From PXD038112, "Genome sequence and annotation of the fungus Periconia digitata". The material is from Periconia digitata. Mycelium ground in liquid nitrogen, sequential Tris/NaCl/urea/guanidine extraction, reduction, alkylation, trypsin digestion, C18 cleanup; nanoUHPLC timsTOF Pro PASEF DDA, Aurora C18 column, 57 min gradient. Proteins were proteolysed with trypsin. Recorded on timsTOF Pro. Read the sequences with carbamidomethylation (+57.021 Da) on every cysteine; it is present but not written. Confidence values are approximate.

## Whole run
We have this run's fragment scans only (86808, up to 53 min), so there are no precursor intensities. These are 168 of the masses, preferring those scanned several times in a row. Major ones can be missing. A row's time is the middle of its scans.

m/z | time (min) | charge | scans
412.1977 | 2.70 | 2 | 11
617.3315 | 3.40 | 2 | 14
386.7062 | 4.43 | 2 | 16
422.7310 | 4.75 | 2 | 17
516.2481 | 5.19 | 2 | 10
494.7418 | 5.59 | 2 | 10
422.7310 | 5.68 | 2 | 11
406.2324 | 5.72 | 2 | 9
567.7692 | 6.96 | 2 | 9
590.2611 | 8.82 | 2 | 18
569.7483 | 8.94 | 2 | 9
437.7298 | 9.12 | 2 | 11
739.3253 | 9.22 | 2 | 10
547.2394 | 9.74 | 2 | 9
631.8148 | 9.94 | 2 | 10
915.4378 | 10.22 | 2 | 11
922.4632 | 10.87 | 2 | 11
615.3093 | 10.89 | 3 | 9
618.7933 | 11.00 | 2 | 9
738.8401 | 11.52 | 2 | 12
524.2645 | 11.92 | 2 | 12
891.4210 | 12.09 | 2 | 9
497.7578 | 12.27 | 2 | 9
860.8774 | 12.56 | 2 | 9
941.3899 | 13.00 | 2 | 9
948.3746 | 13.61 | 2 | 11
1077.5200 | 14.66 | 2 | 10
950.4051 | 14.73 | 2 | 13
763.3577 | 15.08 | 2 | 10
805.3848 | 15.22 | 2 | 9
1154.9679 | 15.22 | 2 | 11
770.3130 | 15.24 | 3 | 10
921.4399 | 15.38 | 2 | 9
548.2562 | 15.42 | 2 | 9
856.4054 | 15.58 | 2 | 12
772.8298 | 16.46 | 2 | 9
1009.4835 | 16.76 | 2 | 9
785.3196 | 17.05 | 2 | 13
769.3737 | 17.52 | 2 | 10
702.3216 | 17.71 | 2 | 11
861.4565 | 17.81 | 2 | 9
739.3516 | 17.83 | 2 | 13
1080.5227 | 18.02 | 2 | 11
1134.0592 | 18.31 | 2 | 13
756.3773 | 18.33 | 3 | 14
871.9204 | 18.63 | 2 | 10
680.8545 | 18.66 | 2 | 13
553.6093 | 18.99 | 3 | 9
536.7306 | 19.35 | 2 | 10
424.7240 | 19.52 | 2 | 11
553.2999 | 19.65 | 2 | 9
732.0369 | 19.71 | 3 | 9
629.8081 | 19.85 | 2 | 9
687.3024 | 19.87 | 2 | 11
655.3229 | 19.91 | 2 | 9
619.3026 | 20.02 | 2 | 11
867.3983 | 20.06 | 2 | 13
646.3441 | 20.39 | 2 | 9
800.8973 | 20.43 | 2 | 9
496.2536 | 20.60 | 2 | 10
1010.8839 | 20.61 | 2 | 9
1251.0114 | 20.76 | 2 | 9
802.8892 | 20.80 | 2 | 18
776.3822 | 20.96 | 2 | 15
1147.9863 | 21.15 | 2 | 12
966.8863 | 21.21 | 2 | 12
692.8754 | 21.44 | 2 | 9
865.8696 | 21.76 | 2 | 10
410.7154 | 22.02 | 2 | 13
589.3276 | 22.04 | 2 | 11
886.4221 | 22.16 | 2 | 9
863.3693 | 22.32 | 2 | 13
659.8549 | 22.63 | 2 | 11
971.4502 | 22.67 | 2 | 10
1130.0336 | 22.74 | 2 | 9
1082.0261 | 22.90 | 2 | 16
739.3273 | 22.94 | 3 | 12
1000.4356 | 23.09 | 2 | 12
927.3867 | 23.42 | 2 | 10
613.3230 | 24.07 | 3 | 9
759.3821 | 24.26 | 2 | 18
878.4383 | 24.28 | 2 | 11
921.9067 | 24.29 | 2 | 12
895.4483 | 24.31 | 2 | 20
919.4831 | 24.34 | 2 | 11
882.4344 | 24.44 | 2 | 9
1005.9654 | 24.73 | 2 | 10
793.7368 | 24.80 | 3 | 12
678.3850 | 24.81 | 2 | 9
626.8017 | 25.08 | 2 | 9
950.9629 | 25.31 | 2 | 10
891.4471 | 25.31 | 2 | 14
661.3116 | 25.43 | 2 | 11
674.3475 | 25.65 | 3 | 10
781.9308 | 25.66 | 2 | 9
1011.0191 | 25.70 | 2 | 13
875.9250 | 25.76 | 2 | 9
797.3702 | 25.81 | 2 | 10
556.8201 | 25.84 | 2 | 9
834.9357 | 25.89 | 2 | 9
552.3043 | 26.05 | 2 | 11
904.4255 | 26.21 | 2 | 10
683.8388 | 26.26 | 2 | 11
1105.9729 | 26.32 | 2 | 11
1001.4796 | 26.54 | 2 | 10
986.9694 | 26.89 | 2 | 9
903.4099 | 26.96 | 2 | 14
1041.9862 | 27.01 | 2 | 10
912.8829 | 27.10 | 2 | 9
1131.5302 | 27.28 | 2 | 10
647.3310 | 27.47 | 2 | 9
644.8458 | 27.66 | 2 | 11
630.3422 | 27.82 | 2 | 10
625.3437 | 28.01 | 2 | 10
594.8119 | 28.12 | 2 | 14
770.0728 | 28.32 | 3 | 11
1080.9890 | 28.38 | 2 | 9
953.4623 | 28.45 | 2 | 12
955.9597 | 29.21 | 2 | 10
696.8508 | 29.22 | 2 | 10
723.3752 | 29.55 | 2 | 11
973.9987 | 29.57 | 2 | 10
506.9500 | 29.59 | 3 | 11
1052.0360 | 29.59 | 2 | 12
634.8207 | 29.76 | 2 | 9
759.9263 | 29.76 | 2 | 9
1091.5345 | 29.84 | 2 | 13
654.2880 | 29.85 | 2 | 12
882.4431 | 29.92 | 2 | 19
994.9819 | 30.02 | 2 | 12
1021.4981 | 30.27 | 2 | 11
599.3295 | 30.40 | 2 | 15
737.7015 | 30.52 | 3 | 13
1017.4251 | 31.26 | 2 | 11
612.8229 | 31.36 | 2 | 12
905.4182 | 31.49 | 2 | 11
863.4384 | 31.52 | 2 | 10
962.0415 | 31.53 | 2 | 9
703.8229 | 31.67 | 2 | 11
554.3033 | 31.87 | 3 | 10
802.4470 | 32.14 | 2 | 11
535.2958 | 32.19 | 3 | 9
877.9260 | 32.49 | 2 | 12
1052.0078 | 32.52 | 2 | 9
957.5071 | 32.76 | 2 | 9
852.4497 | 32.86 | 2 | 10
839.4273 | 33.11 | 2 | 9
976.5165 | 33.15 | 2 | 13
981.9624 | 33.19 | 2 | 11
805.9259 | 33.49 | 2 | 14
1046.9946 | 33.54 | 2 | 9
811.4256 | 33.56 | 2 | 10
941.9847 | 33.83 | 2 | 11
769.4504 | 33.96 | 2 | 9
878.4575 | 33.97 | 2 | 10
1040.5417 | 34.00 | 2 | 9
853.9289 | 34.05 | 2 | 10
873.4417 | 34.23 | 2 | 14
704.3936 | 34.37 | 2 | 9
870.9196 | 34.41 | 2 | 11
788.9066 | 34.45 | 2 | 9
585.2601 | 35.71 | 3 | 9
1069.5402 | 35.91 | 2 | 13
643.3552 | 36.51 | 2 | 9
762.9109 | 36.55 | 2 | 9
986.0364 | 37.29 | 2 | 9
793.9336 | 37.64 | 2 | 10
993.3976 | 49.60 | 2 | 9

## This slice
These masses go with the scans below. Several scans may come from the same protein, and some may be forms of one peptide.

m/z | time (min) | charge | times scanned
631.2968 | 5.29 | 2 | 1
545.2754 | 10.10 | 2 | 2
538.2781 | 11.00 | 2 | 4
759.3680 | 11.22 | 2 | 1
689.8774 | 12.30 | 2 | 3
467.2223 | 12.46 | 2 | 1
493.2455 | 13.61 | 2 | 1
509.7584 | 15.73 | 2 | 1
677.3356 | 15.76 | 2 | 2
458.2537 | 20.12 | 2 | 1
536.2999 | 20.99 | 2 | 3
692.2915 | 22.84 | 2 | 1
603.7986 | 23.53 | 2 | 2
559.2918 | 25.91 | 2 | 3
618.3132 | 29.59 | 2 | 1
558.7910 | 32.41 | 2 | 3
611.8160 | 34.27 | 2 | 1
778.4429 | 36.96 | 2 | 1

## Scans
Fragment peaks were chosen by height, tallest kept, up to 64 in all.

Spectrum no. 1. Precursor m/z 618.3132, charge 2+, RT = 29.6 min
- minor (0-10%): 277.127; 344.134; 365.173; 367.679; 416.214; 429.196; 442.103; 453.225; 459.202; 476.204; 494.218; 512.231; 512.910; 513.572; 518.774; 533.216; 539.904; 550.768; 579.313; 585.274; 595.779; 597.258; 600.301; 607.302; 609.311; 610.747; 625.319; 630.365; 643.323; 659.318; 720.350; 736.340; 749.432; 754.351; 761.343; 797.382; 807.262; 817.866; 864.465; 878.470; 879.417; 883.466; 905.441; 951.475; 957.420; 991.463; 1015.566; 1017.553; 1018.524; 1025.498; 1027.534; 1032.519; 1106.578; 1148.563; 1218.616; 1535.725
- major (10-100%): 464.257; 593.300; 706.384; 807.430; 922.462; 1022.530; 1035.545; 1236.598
Fragment matches:
* 464.257 = y4
* 593.300 = y5
* 706.384 = y6
* 807.430 = y7
* 922.462 = y8
* 1035.545 = y9
* 1106.578 = y10
* 429.196 = b4
* 643.323 = b6
* 1018.524 = y9-NH3
* 512.231 = b5-H2O
* 625.319 = b6-H2O
* 754.351 = b7-H2O
* 609.311 = precursor-H2O++
Peptide call: EAIDTLEFAAR, 0.99
From: Enoyl reductase (ER) domain-containing protein (PDIGIT_LOCUS1502, A0A9W4U6B1)

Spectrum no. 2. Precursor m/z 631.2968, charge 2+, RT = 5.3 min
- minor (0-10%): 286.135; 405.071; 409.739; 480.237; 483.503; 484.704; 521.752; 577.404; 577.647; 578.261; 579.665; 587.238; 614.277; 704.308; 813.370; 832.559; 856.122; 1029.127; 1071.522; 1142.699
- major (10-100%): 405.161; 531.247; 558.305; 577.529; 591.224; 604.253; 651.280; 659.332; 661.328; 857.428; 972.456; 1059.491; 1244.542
Fragment matches:
* 659.332 = y6
* 857.428 = y8
* 972.456 = y9
* 1059.491 = y10
* 405.161 = b4
* 704.308 = b7
Peptide call: TTSDPTTPENAK, 0.90
From: T-complex protein 1 subunit alpha (PDIGIT_LOCUS1737, A0A9W4XKS5)

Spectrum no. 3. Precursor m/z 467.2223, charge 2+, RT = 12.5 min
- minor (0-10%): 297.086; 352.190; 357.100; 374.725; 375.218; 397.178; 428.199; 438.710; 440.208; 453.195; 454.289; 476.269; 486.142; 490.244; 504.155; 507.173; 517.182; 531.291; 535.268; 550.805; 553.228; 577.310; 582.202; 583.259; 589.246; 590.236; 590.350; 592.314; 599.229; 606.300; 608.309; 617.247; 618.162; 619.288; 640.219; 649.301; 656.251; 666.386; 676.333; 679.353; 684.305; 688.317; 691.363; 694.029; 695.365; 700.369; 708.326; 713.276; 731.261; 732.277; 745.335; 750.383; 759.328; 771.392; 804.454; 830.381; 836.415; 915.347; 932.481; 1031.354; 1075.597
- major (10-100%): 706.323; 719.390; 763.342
Fragment matches:
* 375.218 = y3
* 490.244 = y4
* 619.288 = y5
* 706.323 = y6
* 763.342 = y7
* 438.710 = y8++
* 688.317 = y6-H2O
* 745.335 = y7-H2O
* 656.251 = b7-H2O
Peptide call: GLGSEDDLK, 0.90
From: Orotate phosphoribosyltransferase (PDIGIT_LOCUS10275, A0A9W4ULP5)

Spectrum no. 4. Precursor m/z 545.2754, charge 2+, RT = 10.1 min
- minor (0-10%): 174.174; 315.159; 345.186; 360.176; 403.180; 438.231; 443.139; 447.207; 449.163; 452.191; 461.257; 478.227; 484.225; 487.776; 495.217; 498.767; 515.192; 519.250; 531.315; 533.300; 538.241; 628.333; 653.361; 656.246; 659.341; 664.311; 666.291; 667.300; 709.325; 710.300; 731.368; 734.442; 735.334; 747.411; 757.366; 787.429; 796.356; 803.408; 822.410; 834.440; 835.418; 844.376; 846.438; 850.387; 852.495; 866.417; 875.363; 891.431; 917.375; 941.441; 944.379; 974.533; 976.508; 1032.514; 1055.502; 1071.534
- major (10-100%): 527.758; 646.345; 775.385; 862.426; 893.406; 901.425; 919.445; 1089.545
Relative to scan 3, the neutral mass is about 156.11 Da heavier. Shifted by that mass: that scan's y3 to 531.315 (y4 here), y4 to 646.345 (y5 here), y5 to 775.385 (y6 here), y6 to 862.426 (y7 here), y7 to 919.445 (y8 here).
Fragment matches:
* 531.315 = y4
* 646.345 = y5
* 775.385 = y6
* 862.426 = y7
* 919.445 = y8
* 1032.514 = y9
* 315.159 = b4
* 628.333 = y5-H2O
* 757.366 = y6-H2O
* 901.425 = y8-H2O
* 656.246 = b7-H2O
* 1089.545 = precursor
Peptide call: GLGSEDDLKR, 0.99
From: Orotate phosphoribosyltransferase (PDIGIT_LOCUS10275, A0A9W4ULP5)

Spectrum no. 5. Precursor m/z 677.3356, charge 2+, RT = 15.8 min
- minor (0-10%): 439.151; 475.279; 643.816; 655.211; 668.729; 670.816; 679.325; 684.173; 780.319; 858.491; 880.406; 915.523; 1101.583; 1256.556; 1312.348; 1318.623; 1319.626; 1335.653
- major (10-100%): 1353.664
Fragment matches:
* 475.279 = y5
* 858.491 = y9
* 915.523 = y10
* 1101.583 = y12
* 439.151 = b4
* 780.319 = b8
* 1353.664 = precursor
Peptide call: DHGEGGNIVGASLK, 0.90
From: Orotate phosphoribosyltransferase (PDIGIT_LOCUS10275, A0A9W4ULP5)

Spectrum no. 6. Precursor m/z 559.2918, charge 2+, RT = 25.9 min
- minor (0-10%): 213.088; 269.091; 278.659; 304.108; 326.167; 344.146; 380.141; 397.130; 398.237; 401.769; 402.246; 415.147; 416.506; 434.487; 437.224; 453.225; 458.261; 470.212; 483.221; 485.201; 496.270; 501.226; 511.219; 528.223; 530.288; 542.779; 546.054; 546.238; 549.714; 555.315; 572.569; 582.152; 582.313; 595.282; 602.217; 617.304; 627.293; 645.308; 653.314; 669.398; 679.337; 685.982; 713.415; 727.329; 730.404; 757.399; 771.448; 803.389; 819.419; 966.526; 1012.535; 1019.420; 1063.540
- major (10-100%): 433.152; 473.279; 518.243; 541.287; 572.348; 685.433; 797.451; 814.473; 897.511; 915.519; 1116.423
Fragment matches:
* 402.246 = y3
* 473.279 = y4
* 572.348 = y5
* 685.433 = y6
* 814.473 = y7
* 915.519 = y8
* 458.261 = y8++
* 304.108 = b3
* 433.152 = b4
* 546.238 = b5
* 645.308 = b6
* 555.315 = y5-NH3
* 797.451 = y7-NH3
* 897.511 = y8-H2O
* 415.147 = b4-H2O
* 528.223 = b5-H2O
* 627.293 = b6-H2O
* 518.243 = a5
* 398.237 = internal-LVAN
Peptide call: DSTELVANLR, 0.99
From: T-complex protein 1 subunit alpha (PDIGIT_LOCUS1737, A0A9W4XKS5)

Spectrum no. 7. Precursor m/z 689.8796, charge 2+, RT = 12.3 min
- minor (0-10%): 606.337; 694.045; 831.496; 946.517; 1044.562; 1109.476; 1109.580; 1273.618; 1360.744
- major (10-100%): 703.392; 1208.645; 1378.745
Fragment matches:
* 606.337 = y6
* 703.392 = y7
* 831.496 = y8
* 946.517 = y9
* 1109.580 = y10
* 1208.645 = y11
* 1044.562 = b10
* 1378.745 = precursor
Peptide call: AVVYDKPGTISTK, 0.99
From: Enoyl reductase (ER) domain-containing protein (PDIGIT_LOCUS1502, A0A9W4U6B1)

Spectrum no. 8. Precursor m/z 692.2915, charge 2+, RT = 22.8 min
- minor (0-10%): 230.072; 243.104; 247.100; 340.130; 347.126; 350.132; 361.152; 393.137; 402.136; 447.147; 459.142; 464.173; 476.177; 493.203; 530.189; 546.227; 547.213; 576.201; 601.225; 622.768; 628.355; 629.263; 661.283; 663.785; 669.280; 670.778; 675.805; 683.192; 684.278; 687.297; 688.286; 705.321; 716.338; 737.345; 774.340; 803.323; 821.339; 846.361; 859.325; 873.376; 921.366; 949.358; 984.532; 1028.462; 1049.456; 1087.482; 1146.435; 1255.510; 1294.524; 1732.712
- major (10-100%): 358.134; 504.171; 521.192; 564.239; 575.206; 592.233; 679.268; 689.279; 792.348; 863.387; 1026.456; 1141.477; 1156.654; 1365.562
Fragment matches:
* 564.239 = y4
* 679.268 = y5
* 792.348 = y6
* 863.387 = y7
* 1026.456 = y8
* 1141.477 = y9
* 1255.510 = y10
* 663.785 = y11++
* 243.104 = b3
* 358.134 = b4
* 521.192 = b5
* 592.233 = b6
* 705.321 = b7
* 546.227 = y4-H2O
* 547.213 = y4-NH3
* 774.340 = y6-H2O
* 846.361 = y7-NH3
* 340.130 = b4-H2O
* 504.171 = b5-NH3
* 575.206 = b6-NH3
* 687.297 = b7-H2O
* 688.286 = b7-NH3
* 803.323 = b8-NH3
* 493.203 = a5
* 350.132 = internal-DYA
* 393.137 = internal-NDY
* 464.173 = internal-ANDY
Peptide call: GANDYALDEMER, 0.99
From: T-complex protein 1 subunit alpha (PDIGIT_LOCUS1737, A0A9W4XKS5)

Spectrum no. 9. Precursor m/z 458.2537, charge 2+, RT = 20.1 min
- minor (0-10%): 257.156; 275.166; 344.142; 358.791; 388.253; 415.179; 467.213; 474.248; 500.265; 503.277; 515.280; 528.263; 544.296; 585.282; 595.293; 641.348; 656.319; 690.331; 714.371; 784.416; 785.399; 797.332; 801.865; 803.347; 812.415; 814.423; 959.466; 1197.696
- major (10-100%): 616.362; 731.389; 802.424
Fragment matches:
* 275.166 = y2
* 388.253 = y3
* 503.277 = y4
* 616.362 = y5
* 731.389 = y6
* 802.424 = y7
* 528.263 = b5
* 641.348 = b6
* 784.416 = y7-H2O
* 785.399 = y7-NH3
* 500.265 = a5
* 344.142 = internal-DLD
* 415.179 = internal-ADLD
Peptide call: LADLDLQK, 0.99
From: Orotate phosphoribosyltransferase (PDIGIT_LOCUS10275, A0A9W4ULP5)

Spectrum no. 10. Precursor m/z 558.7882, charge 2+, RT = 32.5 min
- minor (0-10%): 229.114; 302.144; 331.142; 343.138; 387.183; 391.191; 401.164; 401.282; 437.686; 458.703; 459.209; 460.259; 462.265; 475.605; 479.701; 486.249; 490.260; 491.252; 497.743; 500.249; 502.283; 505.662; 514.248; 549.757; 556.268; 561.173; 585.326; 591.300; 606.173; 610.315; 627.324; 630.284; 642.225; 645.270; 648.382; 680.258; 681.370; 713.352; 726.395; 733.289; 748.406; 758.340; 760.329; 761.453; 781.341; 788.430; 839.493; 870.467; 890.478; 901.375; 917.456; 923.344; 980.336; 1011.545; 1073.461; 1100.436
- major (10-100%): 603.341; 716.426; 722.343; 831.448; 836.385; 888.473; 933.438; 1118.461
Fragment matches:
* 391.191 = y3
* 490.260 = y4
* 603.341 = y5
* 716.426 = y6
* 831.448 = y7
* 888.473 = y8
* 229.114 = b2
* 401.164 = b4
* 514.248 = b5
* 627.324 = b6
* 726.395 = b7
* 585.326 = y5-H2O
* 870.467 = y8-H2O
* 486.249 = a5
Peptide call: DIGDILVTDR, 0.99
From: Uncharacterized protein (PDIGIT_LOCUS4611, A0A9W4XSV6)

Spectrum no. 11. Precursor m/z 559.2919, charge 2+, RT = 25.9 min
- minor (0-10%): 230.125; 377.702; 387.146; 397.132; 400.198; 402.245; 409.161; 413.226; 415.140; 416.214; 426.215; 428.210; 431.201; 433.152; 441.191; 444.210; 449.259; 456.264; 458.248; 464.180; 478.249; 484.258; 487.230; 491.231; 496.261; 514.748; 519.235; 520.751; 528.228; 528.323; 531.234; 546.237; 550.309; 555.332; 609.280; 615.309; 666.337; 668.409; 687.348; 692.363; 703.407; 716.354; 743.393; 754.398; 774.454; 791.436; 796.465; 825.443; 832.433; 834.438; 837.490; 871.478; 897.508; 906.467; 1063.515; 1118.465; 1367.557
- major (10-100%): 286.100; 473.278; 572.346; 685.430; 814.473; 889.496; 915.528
Same precursor as scan 6 and at about the same time. Recurring here: scan 6's b4, b5, y3, y4, y5, y6, y7 and y8.
Fragment matches:
* 402.245 = y3
* 473.278 = y4
* 572.346 = y5
* 685.430 = y6
* 814.473 = y7
* 915.528 = y8
* 433.152 = b4
* 546.237 = b5
* 716.354 = b7
* 456.264 = y4-NH3
* 555.332 = y5-NH3
* 668.409 = y6-NH3
* 796.465 = y7-H2O
* 897.508 = y8-H2O
* 449.259 = y8-H2O++
* 286.100 = b3-H2O
* 415.140 = b4-H2O
* 528.228 = b5-H2O
Peptide call: DSTELVANLR, 0.99
From: T-complex protein 1 subunit alpha (PDIGIT_LOCUS1737, A0A9W4XKS5)
Likely interfering peptide: VNDVFELQR (2+, m/z 560.29): b4 428.210, y5 692.363, y6 791.436, y7 906.467

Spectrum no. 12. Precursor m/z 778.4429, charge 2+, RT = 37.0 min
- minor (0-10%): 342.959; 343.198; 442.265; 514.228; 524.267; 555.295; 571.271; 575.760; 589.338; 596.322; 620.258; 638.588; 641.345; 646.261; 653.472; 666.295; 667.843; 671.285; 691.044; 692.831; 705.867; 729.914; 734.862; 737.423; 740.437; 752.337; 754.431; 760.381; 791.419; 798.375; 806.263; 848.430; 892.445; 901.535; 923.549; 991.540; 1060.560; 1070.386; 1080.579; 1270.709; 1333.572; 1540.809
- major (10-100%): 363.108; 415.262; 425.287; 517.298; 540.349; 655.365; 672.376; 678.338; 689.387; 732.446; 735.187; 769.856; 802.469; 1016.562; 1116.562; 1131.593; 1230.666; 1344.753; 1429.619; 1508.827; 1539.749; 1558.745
Fragment matches:
* 517.298 = y5
* 689.387 = y7
* 802.469 = y8
* 901.535 = y9
* 1016.562 = y10
* 1131.593 = y11
* 1230.666 = y12
* 672.376 = y13++
* 540.349 = b5
* 655.365 = b6
* 754.431 = b7
* 442.265 = y9-H2O++
* 343.198 = internal-ITAG
Peptide call: IVIVDDVITAGTAIR, 0.99
From: Orotate phosphoribosyltransferase (PDIGIT_LOCUS10275, A0A9W4ULP5)

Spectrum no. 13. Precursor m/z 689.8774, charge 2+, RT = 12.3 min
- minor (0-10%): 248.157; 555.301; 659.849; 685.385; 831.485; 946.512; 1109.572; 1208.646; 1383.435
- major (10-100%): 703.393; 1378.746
The same precursor as scan 7 and at about the same time. Recurring here: that scan's y7, y8, y9, y10 and y11.
Fragment matches:
* 248.157 = y2
* 703.393 = y7
* 831.485 = y8
* 946.512 = y9
* 1109.572 = y10
* 1208.646 = y11
* 685.385 = y7-H2O
* 1378.746 = precursor
Peptide call: AVVYDKPGTISTK, 0.99
From: Enoyl reductase (ER) domain-containing protein (PDIGIT_LOCUS1502, A0A9W4U6B1)

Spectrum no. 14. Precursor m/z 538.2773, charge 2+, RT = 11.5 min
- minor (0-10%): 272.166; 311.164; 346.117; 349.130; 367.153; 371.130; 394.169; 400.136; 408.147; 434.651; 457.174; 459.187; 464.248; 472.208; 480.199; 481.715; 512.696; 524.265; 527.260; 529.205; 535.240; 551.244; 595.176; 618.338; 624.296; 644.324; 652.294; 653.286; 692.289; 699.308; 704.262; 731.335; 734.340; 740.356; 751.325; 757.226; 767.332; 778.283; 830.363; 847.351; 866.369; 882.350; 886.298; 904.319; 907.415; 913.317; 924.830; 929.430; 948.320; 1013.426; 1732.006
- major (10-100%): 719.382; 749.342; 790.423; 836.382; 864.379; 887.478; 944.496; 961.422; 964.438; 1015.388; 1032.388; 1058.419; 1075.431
Fragment matches:
* 618.338 = y6
* 719.382 = y7
* 790.423 = y8
* 887.478 = y9
* 944.496 = y10
* 830.363 = b9
* 929.430 = b10
Peptide call: MGPATETAAVK, 0.95
From: Enoyl reductase (ER) domain-containing protein (PDIGIT_LOCUS1502, A0A9W4U6B1)

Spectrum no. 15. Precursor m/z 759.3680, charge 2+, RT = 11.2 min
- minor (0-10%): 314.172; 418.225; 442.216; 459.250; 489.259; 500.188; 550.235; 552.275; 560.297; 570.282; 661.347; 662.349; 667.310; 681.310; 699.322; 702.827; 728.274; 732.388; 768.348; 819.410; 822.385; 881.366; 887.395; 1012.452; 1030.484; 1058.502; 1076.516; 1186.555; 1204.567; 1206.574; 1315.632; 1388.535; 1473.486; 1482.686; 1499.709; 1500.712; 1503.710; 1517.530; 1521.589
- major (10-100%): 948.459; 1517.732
Fragment matches:
* 418.225 = y4
* 489.259 = y5
* 560.297 = y6
* 661.347 = y7
* 732.388 = y8
* 819.410 = y9
* 948.459 = y10
* 1076.516 = y11
* 1204.567 = y12
* 667.310 = y13++
* 702.827 = y14++
* 314.172 = b3
* 570.282 = b5
* 699.322 = b6
* 1058.502 = y11-H2O
* 1186.555 = y12-H2O
* 552.275 = b5-H2O
* 681.310 = b6-H2O
* 768.348 = b7-H2O
* 1012.452 = b10-NH3
* 1517.732 = precursor
Peptide call: LAEQQESATAAAEAK, 0.99
From: tRNA-dihydrouridine(16/17) synthase [NAD(P)(+)] (PDIGIT_LOCUS9657, A0A9W4UJN4)

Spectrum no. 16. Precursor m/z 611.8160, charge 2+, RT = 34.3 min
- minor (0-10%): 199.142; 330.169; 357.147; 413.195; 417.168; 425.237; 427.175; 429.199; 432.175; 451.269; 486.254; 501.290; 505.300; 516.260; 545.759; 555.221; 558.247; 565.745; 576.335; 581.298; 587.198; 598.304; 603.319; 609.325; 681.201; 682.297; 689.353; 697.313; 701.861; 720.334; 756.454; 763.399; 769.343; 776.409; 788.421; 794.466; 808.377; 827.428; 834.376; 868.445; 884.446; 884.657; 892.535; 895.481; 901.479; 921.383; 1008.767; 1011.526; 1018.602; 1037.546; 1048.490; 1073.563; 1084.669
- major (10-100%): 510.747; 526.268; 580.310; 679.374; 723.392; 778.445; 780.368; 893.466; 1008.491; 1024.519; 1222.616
Fragment matches:
* 451.269 = y3
* 580.310 = y4
* 679.374 = y5
* 778.445 = y6
* 893.466 = y7
* 1008.491 = y8
* 330.169 = b3
* 427.175 = b4-H2O
* 199.142 = internal-VV
* 429.199 = internal-DDVV
Peptide call: TLDDVVEYLR, 0.99
From: Orotate phosphoribosyltransferase (PDIGIT_LOCUS10275, A0A9W4ULP5)

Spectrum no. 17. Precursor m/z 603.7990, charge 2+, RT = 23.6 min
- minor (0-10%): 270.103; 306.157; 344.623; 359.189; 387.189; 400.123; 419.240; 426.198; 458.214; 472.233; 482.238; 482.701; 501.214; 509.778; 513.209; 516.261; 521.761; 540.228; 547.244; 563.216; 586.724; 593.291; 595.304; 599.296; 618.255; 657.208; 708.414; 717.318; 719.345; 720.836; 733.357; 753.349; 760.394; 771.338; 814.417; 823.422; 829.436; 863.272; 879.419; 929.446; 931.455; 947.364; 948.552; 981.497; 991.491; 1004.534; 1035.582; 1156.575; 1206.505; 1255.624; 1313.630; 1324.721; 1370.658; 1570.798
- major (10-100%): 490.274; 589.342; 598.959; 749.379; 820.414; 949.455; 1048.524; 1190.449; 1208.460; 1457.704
Fragment matches:
* 306.157 = y2
* 419.240 = y3
* 490.274 = y4
* 589.342 = y5
* 749.379 = y6
* 820.414 = y7
* 949.455 = y8
* 1048.524 = y9
* 387.189 = b4
* 618.255 = b6
* 717.318 = b7
* 931.455 = y8-H2O
* 516.261 = y9-NH3++
* 359.189 = a4
Peptide call: SAVEACVAIMR, 0.99
From: T-complex protein 1 subunit alpha (PDIGIT_LOCUS1737, A0A9W4XKS5)

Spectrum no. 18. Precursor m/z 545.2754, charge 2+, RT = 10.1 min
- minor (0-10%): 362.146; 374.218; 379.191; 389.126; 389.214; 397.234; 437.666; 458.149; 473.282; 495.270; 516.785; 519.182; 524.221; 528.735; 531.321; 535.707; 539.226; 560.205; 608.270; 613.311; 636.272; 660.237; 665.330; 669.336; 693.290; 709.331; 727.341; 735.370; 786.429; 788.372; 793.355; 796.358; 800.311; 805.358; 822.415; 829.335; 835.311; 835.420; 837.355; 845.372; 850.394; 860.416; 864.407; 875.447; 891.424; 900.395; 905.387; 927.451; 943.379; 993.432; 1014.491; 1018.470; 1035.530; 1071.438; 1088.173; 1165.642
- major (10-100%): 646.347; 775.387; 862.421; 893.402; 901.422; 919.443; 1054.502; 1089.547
Same precursor as scan 4 and at about the same time. The peaks in common include that scan's y4, y5, y6, y7 and y8.
Fragment matches:
* 531.321 = y4
* 646.347 = y5
* 775.387 = y6
* 862.421 = y7
* 919.443 = y8
* 379.191 = y6-H2O++
* 901.422 = y8-H2O
* 1089.547 = precursor
* 389.126 = internal-GSED
Peptide call: GLGSEDDLKR, 0.99
From: Orotate phosphoribosyltransferase (PDIGIT_LOCUS10275, A0A9W4ULP5)

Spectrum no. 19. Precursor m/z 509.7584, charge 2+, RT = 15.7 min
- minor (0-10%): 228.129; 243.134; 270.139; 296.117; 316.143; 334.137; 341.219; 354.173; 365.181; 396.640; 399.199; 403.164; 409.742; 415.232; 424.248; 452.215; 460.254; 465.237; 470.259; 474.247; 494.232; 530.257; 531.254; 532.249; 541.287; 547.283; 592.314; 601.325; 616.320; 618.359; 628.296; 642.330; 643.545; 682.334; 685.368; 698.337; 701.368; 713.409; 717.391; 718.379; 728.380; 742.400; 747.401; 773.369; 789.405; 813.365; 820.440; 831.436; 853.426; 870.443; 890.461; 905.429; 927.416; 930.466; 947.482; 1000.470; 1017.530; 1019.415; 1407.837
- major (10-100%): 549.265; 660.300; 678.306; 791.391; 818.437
Fragment matches:
* 365.181 = y3
* 452.215 = y4
* 549.265 = y5
* 678.306 = y6
* 791.391 = y7
* 890.461 = y8
* 947.482 = y9
* 474.247 = y9++
* 228.129 = b3
* 341.219 = b4
* 470.259 = b5
* 531.254 = y5-H2O
* 532.249 = y5-NH3
* 660.300 = y6-H2O
* 773.369 = y7-H2O
* 930.466 = y9-NH3
* 465.237 = y9-H2O++
* 243.134 = internal-LE
* 403.164 = internal-PSMS
Peptide call: AGVLEPSMSK, 0.99
From: T-complex protein 1 subunit alpha (PDIGIT_LOCUS1737, A0A9W4XKS5)

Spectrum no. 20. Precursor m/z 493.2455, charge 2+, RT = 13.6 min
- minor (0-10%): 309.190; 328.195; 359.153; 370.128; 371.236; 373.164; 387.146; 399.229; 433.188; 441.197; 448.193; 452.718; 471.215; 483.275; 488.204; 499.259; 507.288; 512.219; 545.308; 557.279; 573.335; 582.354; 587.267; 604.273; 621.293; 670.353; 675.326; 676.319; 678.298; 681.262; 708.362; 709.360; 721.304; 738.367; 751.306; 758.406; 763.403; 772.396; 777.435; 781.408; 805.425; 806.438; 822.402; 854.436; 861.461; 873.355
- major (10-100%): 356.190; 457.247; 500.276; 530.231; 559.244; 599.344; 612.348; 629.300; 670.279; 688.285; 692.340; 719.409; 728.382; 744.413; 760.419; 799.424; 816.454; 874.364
Fragment matches:
* 371.236 = y3
* 500.276 = y4
* 599.344 = y5
* 728.382 = y6
* 799.424 = y7
* 387.146 = b4
* 781.408 = y7-H2O
* 359.153 = a4
Peptide call: GEAEVEVPR, 0.90
From: tRNA-dihydrouridine(16/17) synthase [NAD(P)(+)] (PDIGIT_LOCUS9657, A0A9W4UJN4)

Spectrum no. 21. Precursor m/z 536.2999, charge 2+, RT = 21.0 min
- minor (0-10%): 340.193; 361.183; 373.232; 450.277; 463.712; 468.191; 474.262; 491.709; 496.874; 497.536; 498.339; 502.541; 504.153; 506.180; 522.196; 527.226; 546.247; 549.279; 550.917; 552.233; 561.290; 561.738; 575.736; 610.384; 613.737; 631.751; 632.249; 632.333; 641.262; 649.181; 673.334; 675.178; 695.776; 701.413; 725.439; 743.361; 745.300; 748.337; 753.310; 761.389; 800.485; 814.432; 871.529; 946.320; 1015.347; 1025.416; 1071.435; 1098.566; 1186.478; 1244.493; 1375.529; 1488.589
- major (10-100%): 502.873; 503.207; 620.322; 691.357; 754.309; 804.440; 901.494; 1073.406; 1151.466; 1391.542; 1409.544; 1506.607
Fragment matches:
* 549.279 = y5
* 620.322 = y6
* 691.357 = y7
* 804.440 = y8
* 901.494 = y9
Peptide call: GIPLAATSVDK, 0.99
From: Orotate phosphoribosyltransferase (PDIGIT_LOCUS10275, A0A9W4ULP5)

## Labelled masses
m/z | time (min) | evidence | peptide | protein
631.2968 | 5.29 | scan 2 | TTSDPTTPENAK | T-complex protein 1 subunit alpha (A0A9W4XKS5)
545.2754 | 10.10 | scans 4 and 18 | GLGSEDDLKR | Orotate phosphoribosyltransferase (A0A9W4ULP5)
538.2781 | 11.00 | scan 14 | MGPATETAAVK | Enoyl reductase (ER) domain-containing protein (A0A9W4U6B1)
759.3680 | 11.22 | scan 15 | LAEQQESATAAAEAK | tRNA-dihydrouridine(16/17) synthase [NAD(P)(+)] (A0A9W4UJN4)
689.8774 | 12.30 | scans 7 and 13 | AVVYDKPGTISTK | Enoyl reductase (ER) domain-containing protein (A0A9W4U6B1)
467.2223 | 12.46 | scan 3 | GLGSEDDLK | Orotate phosphoribosyltransferase (A0A9W4ULP5)
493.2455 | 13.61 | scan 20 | GEAEVEVPR | tRNA-dihydrouridine(16/17) synthase [NAD(P)(+)] (A0A9W4UJN4)
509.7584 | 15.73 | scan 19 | AGVLEPSMSK | T-complex protein 1 subunit alpha (A0A9W4XKS5)
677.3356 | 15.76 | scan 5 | DHGEGGNIVGASLK | Orotate phosphoribosyltransferase (A0A9W4ULP5)
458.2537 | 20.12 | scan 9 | LADLDLQK | Orotate phosphoribosyltransferase (A0A9W4ULP5)
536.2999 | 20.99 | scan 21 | GIPLAATSVDK | Orotate phosphoribosyltransferase (A0A9W4ULP5)
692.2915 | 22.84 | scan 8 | GANDYALDEMER | T-complex protein 1 subunit alpha (A0A9W4XKS5)
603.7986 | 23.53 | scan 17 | SAVEACVAIMR | T-complex protein 1 subunit alpha (A0A9W4XKS5)
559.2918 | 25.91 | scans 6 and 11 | DSTELVANLR | T-complex protein 1 subunit alpha (A0A9W4XKS5)
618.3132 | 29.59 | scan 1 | EAIDTLEFAAR | Enoyl reductase (ER) domain-containing protein (A0A9W4U6B1)
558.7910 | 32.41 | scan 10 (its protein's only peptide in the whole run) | DIGDILVTDR | Uncharacterized protein (A0A9W4XSV6) (rests on one peptide)
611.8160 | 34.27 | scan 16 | TLDDVVEYLR | Orotate phosphoribosyltransferase (A0A9W4ULP5)
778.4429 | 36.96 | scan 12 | IVIVDDVITAGTAIR | Orotate phosphoribosyltransferase (A0A9W4ULP5)

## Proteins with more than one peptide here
- Scans 1, 7, 13 and 14: 3 peptides of Enoyl reductase (ER) domain-containing protein (PDIGIT_LOCUS1502, A0A9W4U6B1). These scans cover residues 12-24, 83-93 and 314-324 of its 360 residues.
- Scans 2, 6, 8, 11, 17 and 19: 5 peptides of T-complex protein 1 subunit alpha (PDIGIT_LOCUS1737, A0A9W4XKS5). These scans cover residues 388-399, 468-477, 486-497, 523-532 and 538-548 of its 569 residues.
- Scans 3, 4, 5, 9, 12, 16, 18 and 21: 7 peptides of Orotate phosphoribosyltransferase (PDIGIT_LOCUS10275, A0A9W4ULP5). These scans cover residues 81-99, 114-127, 131-145 and 202-221 of its 233 residues.
- Scans 15 and 20: 2 peptides of tRNA-dihydrouridine(16/17) synthase [NAD(P)(+)] (PDIGIT_LOCUS9657, A0A9W4UJN4). These scans cover residues 523-537 and 557-565 of its 571 residues.